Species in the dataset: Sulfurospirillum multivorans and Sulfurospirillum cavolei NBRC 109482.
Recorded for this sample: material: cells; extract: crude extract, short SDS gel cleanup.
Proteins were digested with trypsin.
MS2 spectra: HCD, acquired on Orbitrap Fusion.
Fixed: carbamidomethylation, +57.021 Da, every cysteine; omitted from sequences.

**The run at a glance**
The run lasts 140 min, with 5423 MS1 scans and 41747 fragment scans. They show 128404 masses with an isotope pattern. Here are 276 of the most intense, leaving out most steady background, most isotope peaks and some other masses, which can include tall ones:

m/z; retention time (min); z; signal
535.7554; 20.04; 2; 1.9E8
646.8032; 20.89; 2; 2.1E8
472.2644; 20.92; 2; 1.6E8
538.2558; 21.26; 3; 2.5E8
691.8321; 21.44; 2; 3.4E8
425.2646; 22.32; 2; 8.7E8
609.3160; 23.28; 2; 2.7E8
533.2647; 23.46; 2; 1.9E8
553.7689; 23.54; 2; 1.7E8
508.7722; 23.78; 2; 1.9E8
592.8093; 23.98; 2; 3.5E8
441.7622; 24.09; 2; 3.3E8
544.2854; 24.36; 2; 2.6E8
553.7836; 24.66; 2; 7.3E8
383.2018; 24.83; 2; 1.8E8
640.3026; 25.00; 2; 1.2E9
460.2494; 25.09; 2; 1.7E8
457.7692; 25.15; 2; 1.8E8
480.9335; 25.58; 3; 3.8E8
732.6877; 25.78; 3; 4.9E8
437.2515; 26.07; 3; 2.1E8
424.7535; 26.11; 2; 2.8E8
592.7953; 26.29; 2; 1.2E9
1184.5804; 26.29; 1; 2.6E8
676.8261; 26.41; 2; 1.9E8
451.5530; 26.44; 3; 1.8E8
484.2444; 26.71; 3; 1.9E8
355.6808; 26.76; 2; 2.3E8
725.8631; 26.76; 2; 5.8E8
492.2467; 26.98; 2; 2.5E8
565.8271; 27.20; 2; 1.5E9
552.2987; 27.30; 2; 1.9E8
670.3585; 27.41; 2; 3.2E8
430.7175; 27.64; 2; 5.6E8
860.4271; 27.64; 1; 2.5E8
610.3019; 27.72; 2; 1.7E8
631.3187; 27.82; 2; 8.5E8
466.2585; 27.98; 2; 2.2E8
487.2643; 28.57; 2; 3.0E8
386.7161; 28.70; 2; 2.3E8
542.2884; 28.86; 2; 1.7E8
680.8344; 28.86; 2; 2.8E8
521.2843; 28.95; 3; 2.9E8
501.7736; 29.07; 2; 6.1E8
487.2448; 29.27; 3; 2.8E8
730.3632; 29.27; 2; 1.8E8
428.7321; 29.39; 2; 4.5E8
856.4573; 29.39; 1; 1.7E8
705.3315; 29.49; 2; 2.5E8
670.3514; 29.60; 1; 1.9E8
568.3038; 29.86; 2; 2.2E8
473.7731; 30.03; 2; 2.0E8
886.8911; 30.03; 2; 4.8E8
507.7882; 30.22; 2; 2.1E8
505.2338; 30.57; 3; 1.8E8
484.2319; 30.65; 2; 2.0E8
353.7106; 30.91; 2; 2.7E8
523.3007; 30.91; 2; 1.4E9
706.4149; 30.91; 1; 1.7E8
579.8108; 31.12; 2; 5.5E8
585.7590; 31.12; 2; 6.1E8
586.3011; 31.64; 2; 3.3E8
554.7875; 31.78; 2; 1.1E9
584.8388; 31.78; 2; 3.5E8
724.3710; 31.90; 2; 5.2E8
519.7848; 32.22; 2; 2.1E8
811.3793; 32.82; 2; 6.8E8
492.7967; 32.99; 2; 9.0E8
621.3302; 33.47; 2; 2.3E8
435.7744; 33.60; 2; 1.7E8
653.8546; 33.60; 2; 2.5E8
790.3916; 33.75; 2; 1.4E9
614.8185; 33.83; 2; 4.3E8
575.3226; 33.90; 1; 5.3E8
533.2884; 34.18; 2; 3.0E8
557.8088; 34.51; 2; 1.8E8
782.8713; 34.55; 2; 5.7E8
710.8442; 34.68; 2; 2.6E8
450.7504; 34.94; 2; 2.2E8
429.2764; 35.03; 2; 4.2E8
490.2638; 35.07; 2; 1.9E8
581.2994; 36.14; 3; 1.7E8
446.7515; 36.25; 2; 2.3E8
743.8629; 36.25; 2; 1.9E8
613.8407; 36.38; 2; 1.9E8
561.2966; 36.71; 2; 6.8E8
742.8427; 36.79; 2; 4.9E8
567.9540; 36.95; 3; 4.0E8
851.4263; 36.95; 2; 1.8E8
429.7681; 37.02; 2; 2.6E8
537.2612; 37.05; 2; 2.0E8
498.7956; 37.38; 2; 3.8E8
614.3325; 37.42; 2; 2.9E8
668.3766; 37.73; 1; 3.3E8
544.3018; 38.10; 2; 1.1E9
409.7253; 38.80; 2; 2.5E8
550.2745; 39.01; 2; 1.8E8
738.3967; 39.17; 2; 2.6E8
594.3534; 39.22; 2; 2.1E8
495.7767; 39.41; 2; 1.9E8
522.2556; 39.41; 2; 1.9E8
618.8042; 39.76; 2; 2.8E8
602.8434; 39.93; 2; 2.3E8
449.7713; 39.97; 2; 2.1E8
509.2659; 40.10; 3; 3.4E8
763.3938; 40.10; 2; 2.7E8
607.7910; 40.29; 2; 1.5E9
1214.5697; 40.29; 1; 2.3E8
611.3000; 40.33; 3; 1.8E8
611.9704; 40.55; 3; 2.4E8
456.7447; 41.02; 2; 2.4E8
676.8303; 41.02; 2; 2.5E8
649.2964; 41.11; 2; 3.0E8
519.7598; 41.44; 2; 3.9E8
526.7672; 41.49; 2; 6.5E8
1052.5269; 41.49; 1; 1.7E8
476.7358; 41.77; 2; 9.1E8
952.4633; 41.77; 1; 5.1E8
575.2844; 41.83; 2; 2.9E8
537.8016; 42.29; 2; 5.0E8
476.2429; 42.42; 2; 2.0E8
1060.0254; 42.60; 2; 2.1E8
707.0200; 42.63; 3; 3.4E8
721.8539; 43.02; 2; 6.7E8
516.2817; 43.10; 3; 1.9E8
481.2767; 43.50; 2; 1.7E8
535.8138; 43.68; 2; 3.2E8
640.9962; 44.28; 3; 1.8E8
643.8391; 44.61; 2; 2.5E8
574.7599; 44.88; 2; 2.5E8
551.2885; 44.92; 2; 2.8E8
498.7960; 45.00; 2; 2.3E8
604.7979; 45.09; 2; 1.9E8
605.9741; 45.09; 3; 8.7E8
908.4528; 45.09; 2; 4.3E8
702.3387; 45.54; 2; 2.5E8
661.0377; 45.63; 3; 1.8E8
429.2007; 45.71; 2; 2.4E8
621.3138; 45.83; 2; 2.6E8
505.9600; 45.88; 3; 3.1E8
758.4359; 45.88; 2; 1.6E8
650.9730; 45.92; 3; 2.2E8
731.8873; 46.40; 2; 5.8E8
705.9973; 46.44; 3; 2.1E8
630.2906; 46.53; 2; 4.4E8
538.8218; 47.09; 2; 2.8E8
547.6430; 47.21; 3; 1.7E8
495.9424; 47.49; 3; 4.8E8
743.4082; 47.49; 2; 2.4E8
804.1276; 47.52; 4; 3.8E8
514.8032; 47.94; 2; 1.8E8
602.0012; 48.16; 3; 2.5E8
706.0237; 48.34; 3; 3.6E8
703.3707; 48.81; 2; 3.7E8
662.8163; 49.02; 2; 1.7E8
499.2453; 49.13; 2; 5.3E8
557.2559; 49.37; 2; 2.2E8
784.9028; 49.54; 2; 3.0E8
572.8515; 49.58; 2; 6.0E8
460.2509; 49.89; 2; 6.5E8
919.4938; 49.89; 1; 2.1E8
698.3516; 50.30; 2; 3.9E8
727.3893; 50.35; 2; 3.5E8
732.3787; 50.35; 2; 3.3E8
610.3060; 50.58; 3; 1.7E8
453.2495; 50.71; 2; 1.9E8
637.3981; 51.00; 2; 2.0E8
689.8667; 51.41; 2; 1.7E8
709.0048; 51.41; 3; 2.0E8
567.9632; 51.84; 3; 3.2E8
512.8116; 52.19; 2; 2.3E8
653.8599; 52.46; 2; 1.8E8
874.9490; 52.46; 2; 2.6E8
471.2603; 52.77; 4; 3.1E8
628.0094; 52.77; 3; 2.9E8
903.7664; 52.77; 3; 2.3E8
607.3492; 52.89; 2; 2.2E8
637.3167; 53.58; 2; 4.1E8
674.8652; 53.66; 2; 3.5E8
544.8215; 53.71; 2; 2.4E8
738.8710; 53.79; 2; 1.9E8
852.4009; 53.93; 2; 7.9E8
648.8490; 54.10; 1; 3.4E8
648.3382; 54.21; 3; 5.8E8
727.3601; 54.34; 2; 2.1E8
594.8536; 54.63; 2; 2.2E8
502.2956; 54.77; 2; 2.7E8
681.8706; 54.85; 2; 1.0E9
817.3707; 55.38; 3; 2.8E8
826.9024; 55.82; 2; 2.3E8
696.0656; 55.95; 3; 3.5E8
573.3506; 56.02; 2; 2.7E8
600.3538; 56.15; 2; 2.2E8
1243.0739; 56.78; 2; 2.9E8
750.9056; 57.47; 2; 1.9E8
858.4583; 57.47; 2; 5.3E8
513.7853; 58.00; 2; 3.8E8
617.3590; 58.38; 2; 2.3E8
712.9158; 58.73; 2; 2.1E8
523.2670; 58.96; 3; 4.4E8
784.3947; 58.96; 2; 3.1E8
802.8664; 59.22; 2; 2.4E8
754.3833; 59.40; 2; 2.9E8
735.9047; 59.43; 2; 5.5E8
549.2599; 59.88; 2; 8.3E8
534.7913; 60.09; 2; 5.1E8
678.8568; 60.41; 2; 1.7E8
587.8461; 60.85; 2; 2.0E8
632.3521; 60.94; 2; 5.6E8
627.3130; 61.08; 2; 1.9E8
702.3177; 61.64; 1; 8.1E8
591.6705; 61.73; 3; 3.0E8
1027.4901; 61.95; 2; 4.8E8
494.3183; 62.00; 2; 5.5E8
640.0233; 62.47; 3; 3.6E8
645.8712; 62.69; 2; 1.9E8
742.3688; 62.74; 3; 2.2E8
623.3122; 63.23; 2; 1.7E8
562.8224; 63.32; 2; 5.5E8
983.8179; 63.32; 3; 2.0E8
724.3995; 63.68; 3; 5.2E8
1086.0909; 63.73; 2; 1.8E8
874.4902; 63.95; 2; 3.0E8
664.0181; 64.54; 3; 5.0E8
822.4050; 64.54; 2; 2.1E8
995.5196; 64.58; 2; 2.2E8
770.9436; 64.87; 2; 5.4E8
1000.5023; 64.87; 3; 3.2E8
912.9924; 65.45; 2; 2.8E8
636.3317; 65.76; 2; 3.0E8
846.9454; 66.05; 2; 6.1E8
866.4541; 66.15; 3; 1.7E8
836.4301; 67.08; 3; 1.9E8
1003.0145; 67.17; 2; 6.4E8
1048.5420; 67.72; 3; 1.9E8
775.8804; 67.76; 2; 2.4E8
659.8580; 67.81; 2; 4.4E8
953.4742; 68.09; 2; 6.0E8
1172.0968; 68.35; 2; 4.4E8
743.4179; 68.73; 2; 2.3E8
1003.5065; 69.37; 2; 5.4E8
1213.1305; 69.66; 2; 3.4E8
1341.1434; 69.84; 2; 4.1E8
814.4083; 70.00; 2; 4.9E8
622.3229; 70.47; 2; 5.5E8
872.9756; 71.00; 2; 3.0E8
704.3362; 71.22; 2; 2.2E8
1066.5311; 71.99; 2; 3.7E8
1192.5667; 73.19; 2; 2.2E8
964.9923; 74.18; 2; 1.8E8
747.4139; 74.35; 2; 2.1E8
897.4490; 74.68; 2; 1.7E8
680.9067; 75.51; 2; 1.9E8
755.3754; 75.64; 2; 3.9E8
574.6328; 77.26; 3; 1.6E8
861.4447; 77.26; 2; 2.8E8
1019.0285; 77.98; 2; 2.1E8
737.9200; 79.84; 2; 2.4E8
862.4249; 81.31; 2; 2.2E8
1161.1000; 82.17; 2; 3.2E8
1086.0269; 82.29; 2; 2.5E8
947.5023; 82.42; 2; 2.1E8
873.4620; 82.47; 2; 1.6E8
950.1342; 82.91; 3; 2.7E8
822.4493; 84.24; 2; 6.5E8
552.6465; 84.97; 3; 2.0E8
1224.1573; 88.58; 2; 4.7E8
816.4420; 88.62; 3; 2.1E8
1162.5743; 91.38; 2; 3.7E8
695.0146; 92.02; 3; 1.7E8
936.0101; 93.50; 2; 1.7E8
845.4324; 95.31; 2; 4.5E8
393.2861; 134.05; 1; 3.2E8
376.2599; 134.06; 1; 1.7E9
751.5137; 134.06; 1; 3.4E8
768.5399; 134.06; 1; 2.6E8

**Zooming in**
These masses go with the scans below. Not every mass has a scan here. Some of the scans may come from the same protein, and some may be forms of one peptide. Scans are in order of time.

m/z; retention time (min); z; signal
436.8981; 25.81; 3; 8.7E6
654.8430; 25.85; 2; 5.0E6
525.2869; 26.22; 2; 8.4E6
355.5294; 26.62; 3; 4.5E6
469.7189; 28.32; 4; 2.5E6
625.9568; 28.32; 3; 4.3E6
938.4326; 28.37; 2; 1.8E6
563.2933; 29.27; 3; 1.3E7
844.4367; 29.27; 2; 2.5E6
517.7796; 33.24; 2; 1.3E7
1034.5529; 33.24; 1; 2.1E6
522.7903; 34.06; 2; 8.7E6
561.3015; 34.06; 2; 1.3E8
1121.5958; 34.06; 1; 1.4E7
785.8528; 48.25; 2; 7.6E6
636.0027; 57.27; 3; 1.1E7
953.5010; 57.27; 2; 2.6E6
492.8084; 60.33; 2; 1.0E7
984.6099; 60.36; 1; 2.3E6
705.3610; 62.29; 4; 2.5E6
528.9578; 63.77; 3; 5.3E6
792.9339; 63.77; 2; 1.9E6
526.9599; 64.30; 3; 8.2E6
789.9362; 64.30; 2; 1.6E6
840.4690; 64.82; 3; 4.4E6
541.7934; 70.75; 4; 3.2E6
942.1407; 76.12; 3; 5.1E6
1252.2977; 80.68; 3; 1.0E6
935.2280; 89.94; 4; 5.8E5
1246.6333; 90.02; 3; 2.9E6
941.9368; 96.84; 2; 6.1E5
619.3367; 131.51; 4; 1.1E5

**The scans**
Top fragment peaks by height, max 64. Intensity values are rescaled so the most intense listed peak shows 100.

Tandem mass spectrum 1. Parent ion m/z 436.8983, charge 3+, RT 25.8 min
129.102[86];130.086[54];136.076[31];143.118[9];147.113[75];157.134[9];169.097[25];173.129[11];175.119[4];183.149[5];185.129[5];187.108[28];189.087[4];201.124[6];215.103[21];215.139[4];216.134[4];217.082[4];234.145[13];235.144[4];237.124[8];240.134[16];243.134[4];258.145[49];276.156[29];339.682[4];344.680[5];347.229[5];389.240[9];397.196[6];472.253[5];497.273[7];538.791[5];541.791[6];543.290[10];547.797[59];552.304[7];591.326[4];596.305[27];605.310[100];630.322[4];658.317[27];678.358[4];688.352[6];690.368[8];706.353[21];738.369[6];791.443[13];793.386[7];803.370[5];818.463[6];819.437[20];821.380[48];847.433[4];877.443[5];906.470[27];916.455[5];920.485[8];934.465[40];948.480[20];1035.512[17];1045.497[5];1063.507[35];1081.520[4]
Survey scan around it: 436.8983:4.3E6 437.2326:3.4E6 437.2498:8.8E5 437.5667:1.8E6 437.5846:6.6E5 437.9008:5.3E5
Ion assignments: y1 (147.113) | y2 (276.156) | y3 (389.240) | y4 (552.304) | y6 (738.369) | y8 2+ (497.273) | y9 2+ (547.797) | y10 2+ (605.310) | b2 (215.103) | y1-H2O (129.102) | y1-NH3 (130.086) | y2-H2O (258.145) | y7-NH3 (877.443) | y9-H2O 2+ (538.791) | y10-H2O 2+ (596.305) | a2 (187.108) | int. TV-CO (173.129) | int. DT-CO (189.087) | int. TV (201.124) | int. LE-CO (215.139) | int. DT (217.082) | int. LE (243.134) | int. DTVR (472.253) | imm Y (136.076)
ID: VDTVRGEYLEK
Assignment confidence: 99%
Source protein: Elongation factor P (efp, A0AA86DZ52)

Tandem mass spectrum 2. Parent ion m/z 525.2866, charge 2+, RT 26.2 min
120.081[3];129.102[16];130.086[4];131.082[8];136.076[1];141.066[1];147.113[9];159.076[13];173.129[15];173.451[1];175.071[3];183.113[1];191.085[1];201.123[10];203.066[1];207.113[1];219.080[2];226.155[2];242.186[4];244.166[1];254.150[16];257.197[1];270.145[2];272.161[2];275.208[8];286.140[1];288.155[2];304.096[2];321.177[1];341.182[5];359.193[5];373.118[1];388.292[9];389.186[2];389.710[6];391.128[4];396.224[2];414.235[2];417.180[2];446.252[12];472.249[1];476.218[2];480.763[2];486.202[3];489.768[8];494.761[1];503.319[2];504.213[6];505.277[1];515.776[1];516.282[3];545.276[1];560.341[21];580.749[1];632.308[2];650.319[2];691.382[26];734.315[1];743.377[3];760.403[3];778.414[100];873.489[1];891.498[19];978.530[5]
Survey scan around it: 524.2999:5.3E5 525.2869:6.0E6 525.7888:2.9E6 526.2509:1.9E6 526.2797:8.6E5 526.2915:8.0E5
Ion assignments: y1 (147.113) | y2 (275.208) | y3 (388.292) | y4 (503.319) | y5 (560.341) | y6 (691.382) | y7 (778.414) | y7 2+ (389.710) | y8 (891.498) | y8 2+ (446.252) | y9 (978.530) | y9 2+ (489.768) | b2 (159.076) | b3 (272.161) | b4 (359.193) | y1-H2O (129.102) | y1-NH3 (130.086) | y2-H2O (257.197) | y7-H2O (760.403) | y8-H2O (873.489) | y9-H2O 2+ (480.763) | b2-H2O (141.066) | b3-H2O (254.150) | b4-H2O (341.182) | a2 (131.082) | a3 (244.166) | prec-H2O 2+ (516.282) | int. SI-CO (173.129) | int. SI-H2O (183.113) | int. SM-CO (191.085) | int. SI (201.123) | int. SM (219.080) | int. LK (242.186) | int. SIS-H2O (270.145) | int. GDL (286.140) | int. SIS (288.155) | int. MGD (304.096) | int. ISMG (389.186) | int. SMGD (391.128) | int. GDLK (414.235) | int. MGDL (417.180)
ID: ASISMGDLKK
Assignment confidence: 99%
Source protein: Elongation factor P (efp, A0AA86DZ52)

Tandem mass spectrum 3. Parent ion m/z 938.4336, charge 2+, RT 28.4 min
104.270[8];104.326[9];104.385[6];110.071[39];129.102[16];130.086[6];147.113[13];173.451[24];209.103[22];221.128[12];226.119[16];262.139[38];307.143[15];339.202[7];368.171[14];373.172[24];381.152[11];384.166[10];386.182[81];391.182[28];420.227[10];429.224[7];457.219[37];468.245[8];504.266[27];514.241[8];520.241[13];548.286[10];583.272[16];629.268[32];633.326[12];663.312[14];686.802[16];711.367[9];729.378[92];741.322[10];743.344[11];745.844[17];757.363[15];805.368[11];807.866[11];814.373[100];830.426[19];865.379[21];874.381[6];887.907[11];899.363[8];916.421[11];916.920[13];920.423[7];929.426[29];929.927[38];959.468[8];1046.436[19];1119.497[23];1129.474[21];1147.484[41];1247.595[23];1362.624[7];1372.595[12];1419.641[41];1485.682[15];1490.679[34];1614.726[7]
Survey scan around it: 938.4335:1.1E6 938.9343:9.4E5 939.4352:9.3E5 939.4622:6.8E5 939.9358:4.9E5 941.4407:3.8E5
Ion assignments: y1 (147.113) | y2 (262.139) | y3 (391.182) | y4 (504.266) | y6 (729.378) | y7 (830.426) | y8 (959.468) | y9 (1119.497) | y10 (1247.595) | y11 (1362.624) | y12 (1419.641) | y13 (1490.679) | y13 2+ (745.844) | y14 2+ (814.373) | y15 2+ (887.907) | b3 (386.182) | b4 (457.219) | b5 (514.241) | b6 (629.268) | b7 (757.363) | b9 (1046.436) | b10 (1147.484) | b12 (1372.595) | b12 2+ (686.802) | b13 (1485.682) | b13 2+ (743.344) | b14 (1614.726) | b14 2+ (807.866) | b15 2+ (865.379) | y1-H2O (129.102) | y1-NH3 (130.086) | y3-H2O (373.172) | y6-H2O (711.367) | y14-H2O 2+ (805.368) | b3-H2O (368.171) | b10-H2O (1129.474) | a2 (221.128) | a4 (429.224) | prec-H2O 2+ (929.426) | int. HA (209.103) | int. PQ (226.119) | int. PQL (339.202) | int. HAGD (381.152) | int. PQLE (468.245) | int. PQLED (583.272) | imm H (110.071) | prec-H2O 2+ isotope (929.927)
ID: TFHAGDKCETPQLEDK
Assignment confidence: 99%
Source protein: Elongation factor P (efp, A0AA86DZ52)

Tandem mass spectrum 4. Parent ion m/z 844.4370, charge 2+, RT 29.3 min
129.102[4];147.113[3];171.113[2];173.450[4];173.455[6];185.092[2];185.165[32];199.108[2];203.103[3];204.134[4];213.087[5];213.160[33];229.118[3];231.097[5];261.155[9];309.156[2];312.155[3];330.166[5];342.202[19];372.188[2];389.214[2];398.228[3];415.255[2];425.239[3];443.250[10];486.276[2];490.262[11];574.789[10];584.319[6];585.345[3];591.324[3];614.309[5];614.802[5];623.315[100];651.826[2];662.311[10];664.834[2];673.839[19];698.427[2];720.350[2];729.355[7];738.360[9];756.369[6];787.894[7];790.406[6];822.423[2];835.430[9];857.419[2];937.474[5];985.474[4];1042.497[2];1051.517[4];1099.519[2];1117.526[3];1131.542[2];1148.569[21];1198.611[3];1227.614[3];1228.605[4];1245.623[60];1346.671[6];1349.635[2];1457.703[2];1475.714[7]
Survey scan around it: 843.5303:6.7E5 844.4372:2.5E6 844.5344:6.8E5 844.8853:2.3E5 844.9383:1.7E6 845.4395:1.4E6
Ion assignments: y1 (147.113) | y2 (204.134) | y3 (261.155) | y4 (389.214) | y5 (490.262) | y7 (662.311) | y8 (790.406) | y9 (937.474) | y10 (1051.517) | y11 (1148.569) | y11 2+ (574.789) | y12 (1245.623) | y12 2+ (623.315) | y13 (1346.671) | y13 2+ (673.839) | y14 (1475.714) | y14 2+ (738.360) | y15 2+ (787.894) | b2 (213.160) | b3 (342.202) | b4 (443.250) | b11 (1198.611) | y1-H2O (129.102) | y4-NH3 (372.188) | y11-NH3 (1131.542) | y12-H2O (1227.614) | y12-NH3 (1228.605) | y12-H2O 2+ (614.309) | y12-NH3 2+ (614.802) | y13-H2O 2+ (664.834) | y14-H2O (1457.703) | y14-H2O 2+ (729.355) | b4-H2O (425.239) | a2 (185.165) | a4 (415.255) | prec-H2O 2+ (835.430) | int. TP-CO (171.113) | int. TP (199.108) | int. ET-CO (203.103) | int. ET-H2O (213.087) | int. VE (229.118) | int. ET (231.097) | int. PPN (309.156) | int. VET-H2O (312.155) | int. VET (330.166) | int. PPNFK (584.319)
ID: IVETPPNFKGDTQGGK
Assignment confidence: 99%
Source protein: Elongation factor P (efp, A0AA86DZ52)

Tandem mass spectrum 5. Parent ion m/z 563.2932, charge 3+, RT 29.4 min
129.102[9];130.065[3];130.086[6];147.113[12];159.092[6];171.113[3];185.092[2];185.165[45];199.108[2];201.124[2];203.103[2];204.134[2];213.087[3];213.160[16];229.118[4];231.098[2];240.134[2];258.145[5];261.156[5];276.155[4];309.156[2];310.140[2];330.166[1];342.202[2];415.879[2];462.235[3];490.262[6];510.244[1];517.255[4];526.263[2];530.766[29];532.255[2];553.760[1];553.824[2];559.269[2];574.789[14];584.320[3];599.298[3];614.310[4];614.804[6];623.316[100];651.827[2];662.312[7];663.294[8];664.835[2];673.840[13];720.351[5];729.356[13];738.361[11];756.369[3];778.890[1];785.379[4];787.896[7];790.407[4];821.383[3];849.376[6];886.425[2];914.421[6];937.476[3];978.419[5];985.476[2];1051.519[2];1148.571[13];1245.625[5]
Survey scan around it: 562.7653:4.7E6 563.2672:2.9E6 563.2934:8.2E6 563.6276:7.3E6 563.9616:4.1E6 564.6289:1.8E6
Same neutral mass as scan 4, in a different charge state and at about the same time. Shared peaks include that scan's y10, y11, y11 2+, y12, y12 2+, y13 2+, y14 2+ and y15 2+.
Ion assignments: y1 (147.113) | y2 (204.134) | y3 (261.156) | y5 (490.262) | y7 (662.312) | y8 (790.407) | y9 (937.476) | y10 (1051.519) | y10 2+ (526.263) | y11 (1148.571) | y11 2+ (574.789) | y12 (1245.625) | y12 2+ (623.316) | y13 2+ (673.840) | y14 2+ (738.361) | y15 2+ (787.896) | b2 (213.160) | b3 (342.202) | y1-H2O (129.102) | y1-NH3 (130.086) | y10-H2O 2+ (517.255) | y12-H2O 2+ (614.310) | y12-NH3 2+ (614.804) | y13-H2O 2+ (664.835) | y14-H2O 2+ (729.356) | y15-H2O 2+ (778.890) | a2 (185.165) | int. TP-CO (171.113) | int. TP (199.108) | int. VE-CO (201.124) | int. ET-CO (203.103) | int. ET-H2O (213.087) | int. VE (229.118) | int. ET (231.098) | int. PPN (309.156) | int. VET (330.166) | int. PPNFK (584.320)
ID: IVETPPNFKGDTQGGK
Assignment confidence: 99%
Source protein: Elongation factor P (efp, A0AA86DZ52)
Looks chimeric with: M[Oxidation]RDIMWEK, 2+, precursor 562.77. Ions: y2 (276.155) | y3 (462.235) | b4 (532.255) | b5 (663.294) | y6 (821.383) | b6 (849.376) | b7 (978.419)

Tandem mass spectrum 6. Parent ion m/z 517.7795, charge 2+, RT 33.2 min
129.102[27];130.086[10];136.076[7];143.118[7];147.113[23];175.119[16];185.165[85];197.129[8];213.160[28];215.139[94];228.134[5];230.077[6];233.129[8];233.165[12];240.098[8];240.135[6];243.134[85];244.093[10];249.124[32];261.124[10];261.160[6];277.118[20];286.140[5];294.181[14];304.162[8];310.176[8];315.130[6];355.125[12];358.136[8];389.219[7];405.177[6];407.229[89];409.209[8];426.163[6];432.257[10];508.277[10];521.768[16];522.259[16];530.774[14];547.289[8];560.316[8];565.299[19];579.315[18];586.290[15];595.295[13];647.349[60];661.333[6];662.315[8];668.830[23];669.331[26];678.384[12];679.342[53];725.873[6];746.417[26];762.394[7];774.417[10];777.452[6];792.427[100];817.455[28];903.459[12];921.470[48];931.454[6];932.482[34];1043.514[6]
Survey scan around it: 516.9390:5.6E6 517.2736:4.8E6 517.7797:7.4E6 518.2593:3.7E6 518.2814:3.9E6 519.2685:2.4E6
Ion assignments: y1 (147.113) | y2 (310.176) | y3 (407.229) | y4 (508.277) | y5 (565.299) | y6 (679.342) | y7 (792.427) | y8 (921.470) | b2 (243.134) | y1-H2O (129.102) | y1-NH3 (130.086) | y3-H2O (389.219) | y5-H2O (547.289) | y6-H2O (661.333) | y6-NH3 (662.315) | y7-H2O (774.417) | y8-H2O (903.459) | a2 (215.139) | int. IN (228.134) | int. PY-CO (233.129) | int. PY (261.124) | imm Y (136.076)
ID: IEINGTPYK
Assignment confidence: 99%
Source protein: Elongation factor P (efp, A0AA86DZ52)

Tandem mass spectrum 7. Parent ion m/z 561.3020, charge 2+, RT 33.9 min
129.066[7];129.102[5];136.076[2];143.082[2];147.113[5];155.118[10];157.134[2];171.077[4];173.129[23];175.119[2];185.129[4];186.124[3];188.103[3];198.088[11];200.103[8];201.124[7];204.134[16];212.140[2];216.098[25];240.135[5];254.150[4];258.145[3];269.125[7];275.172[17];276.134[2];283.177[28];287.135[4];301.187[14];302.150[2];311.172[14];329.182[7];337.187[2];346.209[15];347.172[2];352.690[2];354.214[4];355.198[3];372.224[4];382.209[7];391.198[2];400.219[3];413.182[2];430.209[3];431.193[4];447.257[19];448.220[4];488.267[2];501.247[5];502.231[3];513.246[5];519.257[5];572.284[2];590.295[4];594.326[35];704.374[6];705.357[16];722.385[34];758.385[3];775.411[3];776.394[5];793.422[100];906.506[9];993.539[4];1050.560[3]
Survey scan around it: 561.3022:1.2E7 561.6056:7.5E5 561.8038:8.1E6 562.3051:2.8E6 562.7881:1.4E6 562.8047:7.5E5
Ion assignments: y1 (147.113) | y2 (204.134) | y3 (275.172) | y4 (346.209) | y5 (447.257) | y6 (594.326) | y7 (722.385) | y8 (793.422) | y9 (906.506) | y10 (993.539) | y11 (1050.560) | b2 (129.066) | b3 (216.098) | b4 (329.182) | b5 (400.219) | b8 (776.394) | y1-H2O (129.102) | y2-H2O (186.124) | y3-NH3 (258.145) | y7-H2O (704.374) | y7-NH3 (705.357) | y7-H2O 2+ (352.690) | y8-H2O (775.411) | y10-H2O 2+ (488.267) | b3-H2O (198.088) | b4-H2O (311.172) | b5-H2O (382.209) | b8-H2O (758.385) | a3 (188.103) | a4 (301.187) | a5 (372.224) | int. AA (143.082) | int. IA-CO (157.134) | int. SI-CO (173.129) | int. IA (185.129) | int. AQ (200.103) | int. SI (201.124) | int. QF (276.134) | int. AQF (347.172) | int. FTAA (391.198) | int. AQFT (448.220)
ID: AGSIAQFTAAGK
Assignment confidence: 90%

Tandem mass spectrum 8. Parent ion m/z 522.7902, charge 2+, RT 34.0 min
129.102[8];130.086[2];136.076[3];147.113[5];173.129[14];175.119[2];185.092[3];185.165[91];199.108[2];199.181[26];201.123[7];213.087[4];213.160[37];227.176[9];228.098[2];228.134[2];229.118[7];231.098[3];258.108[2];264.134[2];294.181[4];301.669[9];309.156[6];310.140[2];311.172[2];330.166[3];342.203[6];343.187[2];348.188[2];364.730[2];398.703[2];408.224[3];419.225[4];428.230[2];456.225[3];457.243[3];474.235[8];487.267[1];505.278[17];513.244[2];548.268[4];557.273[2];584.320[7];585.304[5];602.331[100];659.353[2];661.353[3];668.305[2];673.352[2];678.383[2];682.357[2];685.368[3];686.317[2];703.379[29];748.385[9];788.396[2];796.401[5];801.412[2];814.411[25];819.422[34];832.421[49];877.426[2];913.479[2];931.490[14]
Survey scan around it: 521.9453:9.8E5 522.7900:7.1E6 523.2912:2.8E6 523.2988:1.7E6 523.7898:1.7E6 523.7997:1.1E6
Relative to scan 5, this peptide measures about 643.29 Da lighter. Shared peaks include scan 5's b2, b3 and y1. Moved by the same mass, divided by the ion's charge: scan 5's y9 to 294.181 (y2 here), y10 to 408.224 (y3 here), y11 to 505.278 (y4 here), y12 to 602.331 (y5 here), y12 2+ to 301.669 (y5 2+ here).
Ion assignments: y1 (147.113) | y2 (294.181) | y3 (408.224) | y4 (505.278) | y5 (602.331) | y5 2+ (301.669) | y6 (703.379) | y7 (832.421) | y8 (931.490) | b2 (213.160) | b3 (342.203) | y1-H2O (129.102) | y1-NH3 (130.086) | y4-H2O (487.267) | y5-NH3 (585.304) | y6-H2O (685.368) | y6-H2O 2+ (343.187) | y7-H2O (814.411) | y8-H2O (913.479) | y8-H2O 2+ (457.243) | a2 (185.165) | int. TP (199.108) | int. VE-CO (201.123) | int. ET-H2O (213.087) | int. VE (229.118) | int. ET (231.098) | int. PPN (309.156) | int. VET (330.166) | int. PPNF (456.225)
ID: IVETPPNFK
Assignment confidence: 99%
Source protein: Elongation factor P (efp, A0AA86DZ52)

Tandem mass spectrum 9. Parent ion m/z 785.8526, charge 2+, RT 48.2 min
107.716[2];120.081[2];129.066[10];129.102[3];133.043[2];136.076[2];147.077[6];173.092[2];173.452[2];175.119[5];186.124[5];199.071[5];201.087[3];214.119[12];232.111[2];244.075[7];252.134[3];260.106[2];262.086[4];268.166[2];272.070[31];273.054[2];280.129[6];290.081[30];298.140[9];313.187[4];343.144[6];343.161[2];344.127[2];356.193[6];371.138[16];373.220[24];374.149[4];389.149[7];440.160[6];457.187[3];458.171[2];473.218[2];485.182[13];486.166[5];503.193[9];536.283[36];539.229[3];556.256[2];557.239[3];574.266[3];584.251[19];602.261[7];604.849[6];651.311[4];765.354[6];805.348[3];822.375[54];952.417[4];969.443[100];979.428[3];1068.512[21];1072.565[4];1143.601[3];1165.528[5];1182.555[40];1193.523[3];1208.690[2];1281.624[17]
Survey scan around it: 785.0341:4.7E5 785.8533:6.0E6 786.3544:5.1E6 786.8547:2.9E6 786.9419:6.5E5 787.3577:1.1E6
Ion assignments: y1 (175.119) | y3 (373.220) | y4 (536.283) | y5 (651.311) | y6 (765.354) | y7 (822.375) | y8 (969.443) | y9 (1068.512) | y10 (1182.555) | y11 (1281.624) | b2 (290.081) | b3 (389.149) | b4 (503.193) | b5 (602.261) | y3-NH3 (356.193) | y7-NH3 (805.348) | y8-NH3 (952.417) | y10-NH3 (1165.528) | b2-H2O (272.070) | b3-H2O (371.138) | b4-H2O (485.182) | b4-NH3 (486.166) | b5-H2O (584.251) | a2 (262.086) | a5 (574.266) | int. VN-CO (186.124) | int. VN (214.119) | int. CV-CO (232.111) | int. CV (260.106) | int. VNV (313.187) | int. CVN (374.149) | int. CVNV (473.218) | imm F (120.081) | imm C(cam) (133.043) | imm Y (136.076)
ID: ECVNVFGNDYPTR
Assignment confidence: 99%
Source protein: UDP-glucose 4-epimerase (galE, A0AA86DYZ4)

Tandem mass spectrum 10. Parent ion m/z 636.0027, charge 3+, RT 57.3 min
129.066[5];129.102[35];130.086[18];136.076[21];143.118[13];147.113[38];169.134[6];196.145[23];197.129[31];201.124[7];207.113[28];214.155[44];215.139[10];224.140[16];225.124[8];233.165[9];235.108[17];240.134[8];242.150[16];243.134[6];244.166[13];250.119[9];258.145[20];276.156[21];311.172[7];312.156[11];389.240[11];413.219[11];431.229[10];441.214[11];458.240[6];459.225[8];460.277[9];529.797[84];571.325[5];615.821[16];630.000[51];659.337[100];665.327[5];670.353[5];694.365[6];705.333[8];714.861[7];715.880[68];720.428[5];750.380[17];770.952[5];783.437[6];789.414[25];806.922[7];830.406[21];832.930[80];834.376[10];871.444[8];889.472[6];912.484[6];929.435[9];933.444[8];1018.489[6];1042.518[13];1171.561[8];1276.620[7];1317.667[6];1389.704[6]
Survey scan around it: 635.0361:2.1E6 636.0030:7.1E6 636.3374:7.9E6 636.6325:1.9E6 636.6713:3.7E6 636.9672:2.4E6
Ion assignments: y1 (147.113) | y2 (276.156) | y3 (389.240) | y4 (460.277) | y9 2+ (529.797) | y11 2+ (615.821) | y12 (1317.667) | y12 2+ (659.337) | y13 2+ (715.880) | y14 2+ (789.414) | y15 2+ (832.930) | y16 2+ (889.472) | b2 (242.150) | y1-H2O (129.102) | y1-NH3 (130.086) | y2-H2O (258.145) | b2-H2O (224.140) | b2-NH3 (225.124) | b3-H2O (311.172) | b3-NH3 (312.156) | b4-H2O (458.240) | b4-NH3 (459.225) | b5-H2O (571.325) | b8-H2O (830.406) | b12-H2O 2+ (665.327) | b13-H2O 2+ (714.861) | b14-H2O 2+ (750.380) | b15-H2O 2+ (806.922) | b16-H2O 2+ (871.444) | a2 (214.155) | prec-H2O 3+ (630.000) | int. LS (201.124) | int. SF-CO (207.113) | int. LE-CO (215.139) | int. SF (235.108) | int. LE (243.134)
ID: QLSFISGDVRDEVALEK
Assignment confidence: 99%
Source protein: UDP-glucose 4-epimerase (galE, A0AA86DYZ4)

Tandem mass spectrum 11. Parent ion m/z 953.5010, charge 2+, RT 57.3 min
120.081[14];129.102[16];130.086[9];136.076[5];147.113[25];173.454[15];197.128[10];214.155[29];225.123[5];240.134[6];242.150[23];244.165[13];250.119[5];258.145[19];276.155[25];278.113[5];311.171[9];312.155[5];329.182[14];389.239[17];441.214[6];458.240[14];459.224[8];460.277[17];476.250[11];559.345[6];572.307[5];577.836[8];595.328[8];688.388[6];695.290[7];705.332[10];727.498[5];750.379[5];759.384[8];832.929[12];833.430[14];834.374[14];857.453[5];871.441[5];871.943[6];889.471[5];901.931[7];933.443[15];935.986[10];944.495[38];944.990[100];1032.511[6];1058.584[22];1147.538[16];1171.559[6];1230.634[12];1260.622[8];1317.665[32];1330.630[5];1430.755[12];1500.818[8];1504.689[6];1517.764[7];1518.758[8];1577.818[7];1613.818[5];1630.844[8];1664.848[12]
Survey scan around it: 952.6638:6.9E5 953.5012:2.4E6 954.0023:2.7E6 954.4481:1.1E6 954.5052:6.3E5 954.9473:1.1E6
Same neutral mass as scan 10, at another charge and at about the same time. Shared peaks include scan 10's b2, y1, y2, y3, y4, y12, y15 2+ and y16 2+.
Ion assignments: y1 (147.113) | y2 (276.155) | y3 (389.239) | y4 (460.277) | y5 (559.345) | y6 (688.388) | y9 (1058.584) | y11 (1230.634) | y12 (1317.665) | y13 (1430.755) | y14 (1577.818) | y15 (1664.848) | y15 2+ (832.929) | y16 2+ (889.471) | b2 (242.150) | b3 (329.182) | b4 (476.250) | b14 (1517.764) | b14 2+ (759.384) | b15 (1630.844) | y1-H2O (129.102) | y1-NH3 (130.086) | y2-H2O (258.145) | b2-NH3 (225.123) | b3-H2O (311.171) | b3-NH3 (312.155) | b4-H2O (458.240) | b4-NH3 (459.224) | b5-NH3 (572.307) | b12-NH3 (1330.630) | b14-H2O 2+ (750.379) | b15-NH3 (1613.818) | b16-H2O 2+ (871.441) | a2 (214.155) | prec-H2O 2+ (944.495) | prec-NH3 2+ (944.990) | imm F (120.081) | y15 2+ isotope (833.430) | b16-H2O 2+ isotope (871.943) | b14 isotope (1518.758)
ID: QLSFISGDVRDEVALEK
Assignment confidence: 99%
Source protein: UDP-glucose 4-epimerase (galE, A0AA86DYZ4)

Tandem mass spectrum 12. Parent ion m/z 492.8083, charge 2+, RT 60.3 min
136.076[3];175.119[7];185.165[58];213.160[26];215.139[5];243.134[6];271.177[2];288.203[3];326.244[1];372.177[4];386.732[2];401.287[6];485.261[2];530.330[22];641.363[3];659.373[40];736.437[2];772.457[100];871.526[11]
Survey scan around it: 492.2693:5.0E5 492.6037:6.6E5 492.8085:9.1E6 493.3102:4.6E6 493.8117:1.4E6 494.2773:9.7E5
Ion assignments: y1 (175.119) | y2 (288.203) | y3 (401.287) | y4 (530.330) | y5 (659.373) | y6 (772.457) | y6 2+ (386.732) | y7 (871.526) | b2 (213.160) | b3 (326.244) | y2-NH3 (271.177) | y5-H2O (641.363) | a2 (185.165) | int. IE-CO (215.139) | int. IE (243.134) | int. IEE (372.177) | int. IEEI (485.261)
ID: LVIEEILR
Assignment confidence: 99%
Source protein: UDP-glucose 4-epimerase (galE, A0AA86DYZ4)

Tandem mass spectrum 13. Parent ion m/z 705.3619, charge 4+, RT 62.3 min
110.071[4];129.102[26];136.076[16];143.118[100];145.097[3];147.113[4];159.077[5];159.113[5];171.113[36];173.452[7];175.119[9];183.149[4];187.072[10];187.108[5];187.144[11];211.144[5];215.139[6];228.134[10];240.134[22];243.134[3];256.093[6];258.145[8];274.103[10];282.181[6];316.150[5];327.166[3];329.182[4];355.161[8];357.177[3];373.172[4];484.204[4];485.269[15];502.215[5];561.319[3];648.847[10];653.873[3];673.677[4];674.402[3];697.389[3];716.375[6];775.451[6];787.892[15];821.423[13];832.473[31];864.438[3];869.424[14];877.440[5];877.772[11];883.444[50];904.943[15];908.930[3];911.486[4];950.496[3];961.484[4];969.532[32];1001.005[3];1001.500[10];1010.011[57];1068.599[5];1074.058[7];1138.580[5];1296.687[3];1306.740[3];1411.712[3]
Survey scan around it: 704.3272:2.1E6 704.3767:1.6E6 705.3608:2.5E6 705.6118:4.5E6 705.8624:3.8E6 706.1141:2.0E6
Ion assignments: y1 (175.119) | y4 (561.319) | y5 (674.402) | y6 (775.451) | y7 (832.473) | y8 (969.532) | y8 2+ (485.269) | y9 (1068.599) | y11 (1296.687) | y11 2+ (648.847) | y12 (1411.712) | y13 2+ (787.892) | y14 2+ (869.424) | y15 2+ (904.943) | y16 2+ (961.484) | y17 2+ (1010.011) | y17 3+ (673.677) | y18 2+ (1074.058) | y18 3+ (716.375) | y19 2+ (1138.580) | y21 3+ (821.423) | y22 3+ (864.438) | y23 3+ (883.444) | b2 (171.113) | b3 (228.134) | b4 (357.177) | y17-H2O 2+ (1001.005) | y17-NH3 2+ (1001.500) | a2 (143.118) | a4 (329.182) | int. GT (159.077) | int. SV-CO (159.113) | int. PL-CO (183.149) | int. GE (187.072) | int. SV (187.108) | int. TL-CO (187.144) | int. PL (211.144) | int. TL (215.139) | int. EK-H2O (240.134) | int. GES-H2O (256.093) | int. EK (258.145) | int. GES (274.103) | int. PLA (282.181) | int. ESV (316.150) | int. VGES (373.172) | imm H (110.071) | imm Y (136.076)
ID: AVGESVEKPLAYYDNNVHGTLCLLR
Assignment confidence: 99%
Source protein: UDP-glucose 4-epimerase (galE, A0AA86DYZ4)

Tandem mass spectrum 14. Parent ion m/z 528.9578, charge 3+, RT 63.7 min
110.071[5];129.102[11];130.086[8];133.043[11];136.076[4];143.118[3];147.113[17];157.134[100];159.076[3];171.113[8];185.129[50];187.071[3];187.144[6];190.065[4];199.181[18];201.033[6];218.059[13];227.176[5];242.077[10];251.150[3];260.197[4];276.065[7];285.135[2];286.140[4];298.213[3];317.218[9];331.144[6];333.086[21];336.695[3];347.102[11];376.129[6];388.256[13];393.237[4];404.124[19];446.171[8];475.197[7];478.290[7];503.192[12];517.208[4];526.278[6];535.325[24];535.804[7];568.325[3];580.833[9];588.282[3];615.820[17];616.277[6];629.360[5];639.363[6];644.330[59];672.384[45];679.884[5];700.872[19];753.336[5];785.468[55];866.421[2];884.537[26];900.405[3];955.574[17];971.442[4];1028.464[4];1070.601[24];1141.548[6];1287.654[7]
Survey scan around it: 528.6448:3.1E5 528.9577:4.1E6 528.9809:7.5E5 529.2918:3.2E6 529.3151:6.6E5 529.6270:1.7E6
Ion assignments: y1 (147.113) | y2 (260.197) | y3 (317.218) | y4 (388.256) | y5 (535.325) | y6 (672.384) | y6 2+ (336.695) | y7 (785.468) | y7 2+ (393.237) | y8 (884.537) | y9 (955.574) | y9 2+ (478.290) | y10 (1070.601) | y10 2+ (535.804) | y11 2+ (615.820) | y12 (1287.654) | y12 2+ (644.330) | y13 2+ (700.872) | b2 (185.129) | b3 (298.213) | y1-H2O (129.102) | y1-NH3 (130.086) | a2 (157.134) | int. IG-CO (143.118) | int. DA-CO (159.076) | int. IG (171.113) | int. DA (187.071) | int. GC-CO (190.065) | int. LI-CO (199.181) | int. GC (218.059) | int. LI (227.176) | int. IH (251.150) | int. CD (276.065) | int. HF (285.135) | int. DAV (286.140) | int. IGC (331.144) | int. GCD (333.086) | int. CDA (347.102) | int. GCDA (404.124) | int. IGCD (446.171) | imm H (110.071) | imm C(cam) (133.043)
ID: ALIGCDAVIHFAGLK
Assignment confidence: 99%
Source protein: UDP-glucose 4-epimerase (galE, A0AA86DYZ4)

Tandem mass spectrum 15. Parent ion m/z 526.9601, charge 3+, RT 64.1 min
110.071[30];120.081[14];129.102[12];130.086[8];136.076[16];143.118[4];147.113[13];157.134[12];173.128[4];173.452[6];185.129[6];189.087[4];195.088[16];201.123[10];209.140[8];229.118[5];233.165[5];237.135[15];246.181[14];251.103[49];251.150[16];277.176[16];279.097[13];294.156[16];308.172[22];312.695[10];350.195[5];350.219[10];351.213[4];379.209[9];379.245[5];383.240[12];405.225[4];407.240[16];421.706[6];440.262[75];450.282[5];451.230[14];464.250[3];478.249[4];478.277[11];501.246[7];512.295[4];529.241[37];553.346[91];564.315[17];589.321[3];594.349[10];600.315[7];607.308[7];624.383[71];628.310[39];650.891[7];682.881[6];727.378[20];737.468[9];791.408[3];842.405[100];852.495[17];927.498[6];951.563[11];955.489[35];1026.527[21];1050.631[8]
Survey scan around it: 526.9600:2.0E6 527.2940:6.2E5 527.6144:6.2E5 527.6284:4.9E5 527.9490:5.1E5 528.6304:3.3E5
Ion assignments: y1 (147.113) | y2 (246.181) | y3 (383.240) | y4 (440.262) | y5 (553.346) | y5 2+ (277.176) | y6 (624.383) | y6 2+ (312.695) | y7 (737.468) | y8 (852.495) | y9 (951.563) | y10 (1050.631) | y11 2+ (594.349) | y12 2+ (650.891) | b2 (279.097) | b4 (529.241) | b5 (628.310) | b6 (727.378) | b7 (842.405) | b7 2+ (421.706) | b8 (955.489) | b8 2+ (478.249) | b9 (1026.527) | y1-H2O (129.102) | y1-NH3 (130.086) | a2 (251.103) | a4 (501.246) | a5 (600.315) | a8 (927.498) | int. LA-CO (157.134) | int. LA (185.129) | int. GH (195.088) | int. DL-CO (201.123) | int. HV-CO (209.140) | int. DL (229.118) | int. HV (237.135) | int. LH (251.150) | int. GHV (294.156) | int. LGH (308.172) | int. LHV (350.219) | int. ALGH (379.209) | int. LGHV (407.240) | int. HVVD (451.230) | imm H (110.071) | imm Y (136.076)
ID: DYLHVVDLALGHVK
Assignment confidence: 99%
Source protein: UDP-glucose 4-epimerase (galE, A0AA86DYZ4)

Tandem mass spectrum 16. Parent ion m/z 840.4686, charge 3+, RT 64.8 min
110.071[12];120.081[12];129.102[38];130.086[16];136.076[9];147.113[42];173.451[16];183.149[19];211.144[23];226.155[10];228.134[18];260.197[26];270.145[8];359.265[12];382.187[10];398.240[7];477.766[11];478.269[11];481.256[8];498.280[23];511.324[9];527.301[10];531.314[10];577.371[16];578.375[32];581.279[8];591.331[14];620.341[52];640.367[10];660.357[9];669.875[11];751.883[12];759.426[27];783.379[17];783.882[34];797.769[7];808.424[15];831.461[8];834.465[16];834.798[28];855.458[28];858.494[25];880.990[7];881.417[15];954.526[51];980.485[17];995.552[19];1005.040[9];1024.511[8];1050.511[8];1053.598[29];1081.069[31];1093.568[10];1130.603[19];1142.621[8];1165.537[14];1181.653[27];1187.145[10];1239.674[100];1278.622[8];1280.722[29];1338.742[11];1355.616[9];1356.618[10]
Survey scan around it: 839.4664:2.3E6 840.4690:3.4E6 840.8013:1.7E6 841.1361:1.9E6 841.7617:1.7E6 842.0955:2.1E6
Ion assignments: y1 (147.113) | y2 (260.197) | y3 (359.265) | y5 (531.314) | y6 (660.357) | y7 (759.426) | y8 (858.494) | y9 (995.552) | y9 2+ (498.280) | y10 (1142.621) | y11 (1239.674) | y11 2+ (620.341) | y12 (1338.742) | y12 2+ (669.875) | y19 2+ (1005.040) | y23 3+ (797.769) | b2 (226.155) | b4 (398.240) | b5 (511.324) | b6 (640.367) | b9 (855.458) | b10 (954.526) | b10 2+ (477.766) | b11 (1053.598) | b11 2+ (527.301) | b12 (1181.653) | b12 2+ (591.331) | b13 (1280.722) | b16 2+ (831.461) | b17 2+ (880.990) | b21 2+ (1081.069) | b22 2+ (1130.603) | b23 2+ (1187.145) | y1-H2O (129.102) | y1-NH3 (130.086) | prec-H2O 3+ (834.465) | prec-NH3 3+ (834.798) | int. VQ (228.134) | int. PAT (270.145) | int. PFH (382.187) | int. VPFH (481.256) | imm H (110.071) | imm F (120.081) | b10 2+ isotope (478.269)
ID: KPATLESGAVVQVPFHVVEGDVIK
Assignment confidence: 99%
Source protein: Elongation factor P (efp, A0AA86DZ52)

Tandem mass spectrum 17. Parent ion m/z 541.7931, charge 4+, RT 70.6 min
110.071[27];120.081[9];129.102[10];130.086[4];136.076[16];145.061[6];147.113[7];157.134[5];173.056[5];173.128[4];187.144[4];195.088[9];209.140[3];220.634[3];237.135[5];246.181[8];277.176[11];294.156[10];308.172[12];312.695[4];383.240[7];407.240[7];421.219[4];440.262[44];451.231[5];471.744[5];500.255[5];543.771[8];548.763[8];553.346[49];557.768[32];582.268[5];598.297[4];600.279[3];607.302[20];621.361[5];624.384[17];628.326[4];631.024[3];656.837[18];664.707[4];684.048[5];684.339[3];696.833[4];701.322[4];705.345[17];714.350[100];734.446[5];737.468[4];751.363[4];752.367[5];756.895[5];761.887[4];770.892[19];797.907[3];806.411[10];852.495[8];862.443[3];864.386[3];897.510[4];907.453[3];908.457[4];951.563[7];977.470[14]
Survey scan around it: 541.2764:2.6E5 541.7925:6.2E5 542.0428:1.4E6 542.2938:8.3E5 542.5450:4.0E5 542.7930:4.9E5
Relative to scan 15, this peptide measures about 585.28 Da heavier. Shared peaks include that scan's y4, y5, y5 2+, y6, y6 2+, y7, y8 and y9. Shifted by that mass, divided by the ion's charge: scan 15's b2 to 864.386 (b8 here), b7 2+ to 714.350 (b13 2+ here), b8 2+ to 770.892 (b14 2+ here).
Ion assignments: y1 (147.113) | y2 (246.181) | y3 (383.240) | y4 (440.262) | y4 2+ (220.634) | y5 (553.346) | y5 2+ (277.176) | y6 (624.384) | y6 2+ (312.695) | y7 (737.468) | y8 (852.495) | y9 (951.563) | y17 3+ (631.024) | y18 3+ (664.707) | b2 (173.056) | b7 (701.322) | b8 (864.386) | b9 (977.470) | b10 2+ (557.768) | b11 2+ (607.302) | b12 2+ (656.837) | b13 2+ (714.350) | b14 2+ (770.892) | b15 2+ (806.411) | y1-H2O (129.102) | y1-NH3 (130.086) | b10-H2O 2+ (548.763) | b11-H2O 2+ (598.297) | b13-H2O 2+ (705.345) | b14-H2O 2+ (761.887) | a2 (145.061) | int. GH (195.088) | int. HV-CO (209.140) | int. HV (237.135) | int. GHV (294.156) | int. LGH (308.172) | int. LGHV (407.240) | int. HVVD (451.231) | imm H (110.071) | imm Y (136.076)
ID: DGTGVRDYLHVVDLALGHVK
Assignment confidence: 99%
Source protein: UDP-glucose 4-epimerase (galE, A0AA86DYZ4)

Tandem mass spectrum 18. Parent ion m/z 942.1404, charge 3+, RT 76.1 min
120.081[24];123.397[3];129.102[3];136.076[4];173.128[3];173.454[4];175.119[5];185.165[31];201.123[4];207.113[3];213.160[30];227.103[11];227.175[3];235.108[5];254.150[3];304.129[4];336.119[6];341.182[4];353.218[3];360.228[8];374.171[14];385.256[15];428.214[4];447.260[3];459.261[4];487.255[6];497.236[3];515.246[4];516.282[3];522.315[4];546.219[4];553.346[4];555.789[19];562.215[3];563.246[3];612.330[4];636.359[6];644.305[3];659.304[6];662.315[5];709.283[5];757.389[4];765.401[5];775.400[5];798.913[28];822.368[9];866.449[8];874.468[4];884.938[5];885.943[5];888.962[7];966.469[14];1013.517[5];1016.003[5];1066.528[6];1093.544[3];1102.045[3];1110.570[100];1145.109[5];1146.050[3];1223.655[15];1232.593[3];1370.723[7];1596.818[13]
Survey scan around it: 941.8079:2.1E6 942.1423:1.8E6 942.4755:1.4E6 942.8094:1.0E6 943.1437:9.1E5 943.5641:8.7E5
Ion assignments: y1 (175.119) | y3 (385.256) | y4 (522.315) | y5 (636.359) | y6 (765.401) | y7 (866.449) | y8 (1013.517) | y9 (1110.570) | y9 2+ (555.789) | y10 (1223.655) | y10 2+ (612.330) | y11 (1370.723) | y13 (1596.818) | y13 2+ (798.913) | y15 2+ (884.938) | y16 2+ (966.469) | y17 2+ (1016.003) | y18 2+ (1066.528) | y19 2+ (1102.045) | y22 2+ (1232.593) | b2 (213.160) | b3 (360.228) | b4 (447.260) | y9-NH3 (1093.544) | b5-H2O (516.282) | b8-H2O (775.400) | b9-H2O (874.468) | a2 (185.165) | int. TV-CO (173.128) | int. TV (201.123) | int. FS-CO (207.113) | int. PE (227.103) | int. FS (235.108) | int. YGD (336.119) | int. PEF (374.171) | int. LPFT (459.261) | int. PEFL (487.255) | imm F (120.081) | imm Y (136.076)
ID: LVFSSSATVYGDPEFLPFTENHPLR as its M+1 isotope
Assignment confidence: 99%
Source protein: UDP-glucose 4-epimerase (galE, A0AA86DYZ4)

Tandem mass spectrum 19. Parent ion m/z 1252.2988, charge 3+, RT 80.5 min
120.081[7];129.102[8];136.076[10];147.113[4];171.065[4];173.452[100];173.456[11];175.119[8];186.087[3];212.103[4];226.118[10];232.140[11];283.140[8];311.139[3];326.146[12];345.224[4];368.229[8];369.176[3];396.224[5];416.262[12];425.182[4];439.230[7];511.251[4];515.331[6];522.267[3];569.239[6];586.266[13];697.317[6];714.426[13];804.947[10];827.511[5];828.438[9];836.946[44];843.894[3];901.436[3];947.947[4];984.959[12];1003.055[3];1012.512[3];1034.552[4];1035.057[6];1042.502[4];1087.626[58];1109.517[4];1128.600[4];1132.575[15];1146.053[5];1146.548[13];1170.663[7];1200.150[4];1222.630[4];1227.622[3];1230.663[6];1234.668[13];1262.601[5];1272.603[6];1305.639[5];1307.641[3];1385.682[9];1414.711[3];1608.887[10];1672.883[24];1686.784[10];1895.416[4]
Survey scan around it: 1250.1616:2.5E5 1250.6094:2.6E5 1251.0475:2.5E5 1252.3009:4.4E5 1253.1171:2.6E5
Ion assignments: y1 (175.119) | y2 (232.140) | y3 (345.224) | y4 (416.262) | y5 (515.331) | y7 (714.426) | y8 (827.511) | y10 (1087.626) | y11 (1234.668) | y15 (1672.883) | y15 2+ (836.946) | y19 2+ (1034.552) | b2 (311.139) | b3 (425.182) | b12 (1272.603) | b13 (1385.682) | b16 (1686.784) | b16 2+ (843.894) | b19 2+ (984.959) | y11-CH4SO (1170.663) | y15-CH4SO (1608.887) | y15-CH4SO 2+ (804.947) | y15-NH3 2+ (828.438) | int. QG (186.087) | int. NP (212.103) | int. PQ (226.118) | int. PQG (283.140) | int. PNN (326.146) | int. PQGI (396.224) | int. IPNN (439.230) | int. PNNLM[Oxidation] (586.266) | imm F (120.081) | imm Y (136.076) | y19 2+ isotope (1035.057)
ID: YFNPVGAHESGLIGEDPQGIPNNLM[Oxidation]PYIAQVAIGR as its M+1 isotope
Assignment confidence: 90%
Source protein: UDP-glucose 4-epimerase (galE, A0AA86DYZ4)

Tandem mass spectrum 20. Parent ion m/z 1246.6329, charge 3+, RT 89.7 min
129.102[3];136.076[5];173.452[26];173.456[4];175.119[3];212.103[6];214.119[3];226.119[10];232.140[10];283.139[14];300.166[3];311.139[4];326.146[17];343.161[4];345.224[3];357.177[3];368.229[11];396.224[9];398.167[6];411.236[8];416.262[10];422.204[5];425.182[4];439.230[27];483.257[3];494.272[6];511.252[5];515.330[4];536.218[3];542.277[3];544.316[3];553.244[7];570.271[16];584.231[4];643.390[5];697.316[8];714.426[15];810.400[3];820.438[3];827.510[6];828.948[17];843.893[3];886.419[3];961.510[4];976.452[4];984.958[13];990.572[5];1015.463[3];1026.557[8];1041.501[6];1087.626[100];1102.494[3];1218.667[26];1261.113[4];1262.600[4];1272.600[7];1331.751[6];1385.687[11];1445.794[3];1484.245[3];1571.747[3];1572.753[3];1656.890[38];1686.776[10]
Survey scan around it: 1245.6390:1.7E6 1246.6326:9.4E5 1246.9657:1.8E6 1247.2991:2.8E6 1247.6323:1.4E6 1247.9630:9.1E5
Ion assignments: y1 (175.119) | y2 (232.140) | y3 (345.224) | y4 (416.262) | y5 (515.330) | y6 (643.390) | y7 (714.426) | y8 (827.510) | y9 (990.572) | y10 (1087.626) | y10 2+ (544.316) | y11 (1218.667) | y12 (1331.751) | y13 (1445.794) | y15 (1656.890) | y15 2+ (828.948) | y19 2+ (1026.557) | b2 (311.139) | b3 (425.182) | b8 (886.419) | b9 (1015.463) | b10 (1102.494) | b12 (1272.600) | b13 (1385.687) | b15 (1571.747) | b16 (1686.776) | b16 2+ (843.893) | b19 2+ (984.958) | b20 2+ (1041.501) | y15-NH3 2+ (820.438) | b19-NH3 2+ (976.452) | int. NP (212.103) | int. PQ (226.119) | int. PQG (283.139) | int. PNN (326.146) | int. PQGI (396.224) | int. DPQG (398.167) | int. IPNN (439.230) | int. PNNLM (570.271) | imm Y (136.076) | b15 isotope (1572.753)
ID: YFNPVGAHESGLIGEDPQGIPNNLMPYIAQVAIGR
Assignment confidence: 99%
Source protein: UDP-glucose 4-epimerase (galE, A0AA86DYZ4)

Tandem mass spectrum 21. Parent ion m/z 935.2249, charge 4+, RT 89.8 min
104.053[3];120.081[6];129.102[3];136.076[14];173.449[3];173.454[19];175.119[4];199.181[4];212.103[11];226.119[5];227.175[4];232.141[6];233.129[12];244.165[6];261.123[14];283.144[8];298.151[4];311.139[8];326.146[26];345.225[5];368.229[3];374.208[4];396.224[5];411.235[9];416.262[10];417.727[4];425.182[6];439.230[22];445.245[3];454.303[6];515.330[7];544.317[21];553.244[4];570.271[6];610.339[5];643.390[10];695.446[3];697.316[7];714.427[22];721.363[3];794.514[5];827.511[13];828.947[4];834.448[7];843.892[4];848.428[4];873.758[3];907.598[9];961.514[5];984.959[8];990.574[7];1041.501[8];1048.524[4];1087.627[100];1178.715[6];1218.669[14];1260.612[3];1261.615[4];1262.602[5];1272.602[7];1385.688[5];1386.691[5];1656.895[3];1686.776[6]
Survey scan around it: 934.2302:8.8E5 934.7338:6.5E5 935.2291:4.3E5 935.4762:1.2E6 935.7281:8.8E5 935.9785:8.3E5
The same neutral mass as scan 20, at another charge and at about the same time. Shared peaks include scan 20's y7, y8, y9, y10, y10 2+, y11, y15 and y15 2+.
Ion assignments: y1 (175.119) | y2 (232.141) | y3 (345.225) | y4 (416.262) | y5 (515.330) | y6 (643.390) | y7 (714.427) | y8 (827.511) | y9 (990.574) | y10 (1087.627) | y10 2+ (544.317) | y11 (1218.669) | y15 (1656.895) | y15 2+ (828.947) | b2 (311.139) | b3 (425.182) | b12 (1272.602) | b13 (1385.688) | b16 (1686.776) | b16 2+ (843.892) | b19 2+ (984.959) | b20 2+ (1041.501) | b24 2+ (1260.612) | a2 (283.144) | int. LI-CO (199.181) | int. NP (212.103) | int. PQ (226.119) | int. LI (227.175) | int. PY-CO (233.129) | int. PY (261.123) | int. PNN (326.146) | int. PYI (374.208) | int. PQGI (396.224) | int. IPNN (439.230) | int. PYIA (445.245) | int. PNNLM (570.271) | imm M (104.053) | imm F (120.081) | imm Y (136.076) | b13 isotope (1386.691)
ID: YFNPVGAHESGLIGEDPQGIPNNLMPYIAQVAIGR
Assignment confidence: 99%
Source protein: UDP-glucose 4-epimerase (galE, A0AA86DYZ4)

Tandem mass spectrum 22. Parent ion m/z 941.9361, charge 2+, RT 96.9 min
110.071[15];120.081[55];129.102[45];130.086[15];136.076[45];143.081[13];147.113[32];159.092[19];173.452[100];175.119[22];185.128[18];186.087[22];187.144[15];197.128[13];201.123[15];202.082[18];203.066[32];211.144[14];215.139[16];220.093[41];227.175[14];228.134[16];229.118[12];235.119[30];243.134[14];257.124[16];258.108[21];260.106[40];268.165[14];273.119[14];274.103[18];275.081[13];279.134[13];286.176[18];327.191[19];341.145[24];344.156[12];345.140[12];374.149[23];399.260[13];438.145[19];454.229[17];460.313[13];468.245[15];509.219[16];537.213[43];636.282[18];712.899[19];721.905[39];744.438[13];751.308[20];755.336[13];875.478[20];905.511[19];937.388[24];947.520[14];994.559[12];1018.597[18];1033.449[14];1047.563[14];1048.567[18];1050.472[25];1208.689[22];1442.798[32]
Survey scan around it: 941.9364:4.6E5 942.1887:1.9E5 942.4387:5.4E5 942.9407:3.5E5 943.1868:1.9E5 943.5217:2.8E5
Ion assignments: y2 (220.093) | b2 (260.106) | b3 (374.149) | b4 (537.213) | b5 (636.282) | b6 (751.308) | b7 (937.388) | b8 (1050.472) | y2-H2O (202.082) | y2-NH3 (203.066) | y3-H2O (273.119) | y3-NH3 (274.103) | y4-H2O (344.156) | y4-NH3 (345.140) | b8-NH3 (1033.449) | a4 (509.219) | int. AAN (257.124) | int. TIA-H2O (268.165) | int. TIA (286.176) | int. CNY (438.145) | imm Y (136.076) | imm W (159.092)
ID: VCNYVDWIQETIAANS
Assignment confidence: 99%
Source protein: Anionic trypsin (Q29463, Bos taurus), a common contaminant

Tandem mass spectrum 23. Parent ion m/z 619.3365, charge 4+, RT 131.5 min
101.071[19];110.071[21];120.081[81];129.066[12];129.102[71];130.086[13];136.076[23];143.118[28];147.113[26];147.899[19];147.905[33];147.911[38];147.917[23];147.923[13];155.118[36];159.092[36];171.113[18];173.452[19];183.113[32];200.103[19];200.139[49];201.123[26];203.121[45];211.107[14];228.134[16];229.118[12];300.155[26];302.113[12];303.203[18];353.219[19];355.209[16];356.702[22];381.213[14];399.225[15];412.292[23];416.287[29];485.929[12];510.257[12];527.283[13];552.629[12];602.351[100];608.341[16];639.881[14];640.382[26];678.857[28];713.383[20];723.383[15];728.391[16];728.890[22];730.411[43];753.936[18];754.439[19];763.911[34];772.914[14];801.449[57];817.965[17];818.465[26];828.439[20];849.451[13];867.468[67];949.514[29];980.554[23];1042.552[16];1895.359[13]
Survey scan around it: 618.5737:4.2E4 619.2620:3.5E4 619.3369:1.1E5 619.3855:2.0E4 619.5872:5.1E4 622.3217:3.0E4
Ion assignments: -
ID: unknown

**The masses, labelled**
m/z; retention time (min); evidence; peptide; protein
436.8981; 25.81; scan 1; VDTVRGEYLEK; efp
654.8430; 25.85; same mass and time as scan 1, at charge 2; VDTVRGEYLEK; efp
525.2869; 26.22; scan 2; ASISMGDLKK; efp
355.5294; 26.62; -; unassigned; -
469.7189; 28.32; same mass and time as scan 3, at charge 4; TFHAGDKCETPQLEDK; efp
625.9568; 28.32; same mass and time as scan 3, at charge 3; TFHAGDKCETPQLEDK; efp
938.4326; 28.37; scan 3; TFHAGDKCETPQLEDK; efp
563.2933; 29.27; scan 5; IVETPPNFKGDTQGGK; efp
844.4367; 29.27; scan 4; IVETPPNFKGDTQGGK; efp
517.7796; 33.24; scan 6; IEINGTPYK; efp
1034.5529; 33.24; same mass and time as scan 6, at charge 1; IEINGTPYK; efp
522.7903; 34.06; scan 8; IVETPPNFK; efp
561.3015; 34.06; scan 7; AGSIAQFTAAGK; -
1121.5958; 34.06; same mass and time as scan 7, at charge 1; AGSIAQFTAAGK; -
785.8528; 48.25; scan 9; ECVNVFGNDYPTR; galE
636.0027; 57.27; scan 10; QLSFISGDVRDEVALEK; galE
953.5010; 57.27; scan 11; QLSFISGDVRDEVALEK; galE
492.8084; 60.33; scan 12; LVIEEILR; galE
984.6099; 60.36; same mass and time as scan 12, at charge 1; LVIEEILR; galE
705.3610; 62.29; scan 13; AVGESVEKPLAYYDNNVHGTLCLLR; galE
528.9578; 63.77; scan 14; ALIGCDAVIHFAGLK; galE
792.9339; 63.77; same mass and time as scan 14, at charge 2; ALIGCDAVIHFAGLK; galE
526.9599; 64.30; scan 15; DYLHVVDLALGHVK; galE
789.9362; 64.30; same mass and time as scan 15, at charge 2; DYLHVVDLALGHVK; galE
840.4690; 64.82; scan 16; KPATLESGAVVQVPFHVVEGDVIK; efp
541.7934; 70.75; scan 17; DGTGVRDYLHVVDLALGHVK; galE
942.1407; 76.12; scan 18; LVFSSSATVYGDPEFLPFTENHPLR as its M+1 isotope; galE
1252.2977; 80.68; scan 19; YFNPVGAHESGLIGEDPQGIPNNLM[Oxidation]PYIAQVAIGR as its M+1 isotope; galE
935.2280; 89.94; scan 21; YFNPVGAHESGLIGEDPQGIPNNLMPYIAQVAIGR; galE
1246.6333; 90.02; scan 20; YFNPVGAHESGLIGEDPQGIPNNLMPYIAQVAIGR; galE
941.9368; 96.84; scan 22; VCNYVDWIQETIAANS; Anionic trypsin (Q29463) of Bos taurus, a contaminant
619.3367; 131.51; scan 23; unassigned; -

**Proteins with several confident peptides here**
- Scans 1, 2, 3, 4, 5, 6, 8 and 16: 7 peptides of Elongation factor P (efp, A0AA86DZ52). These scans cover residues 2-11, 15-23, 55-70 and 135-185 of its 187 residues.
- Scans 9, 10, 11, 12, 13, 14, 15, 17, 18, 19, 20 and 21: 9 peptides of UDP-glucose 4-epimerase (galE, A0AA86DYZ4). These scans cover residues 51-107, 117-141, 151-158, 174-208 and 210-242 of its 334 residues.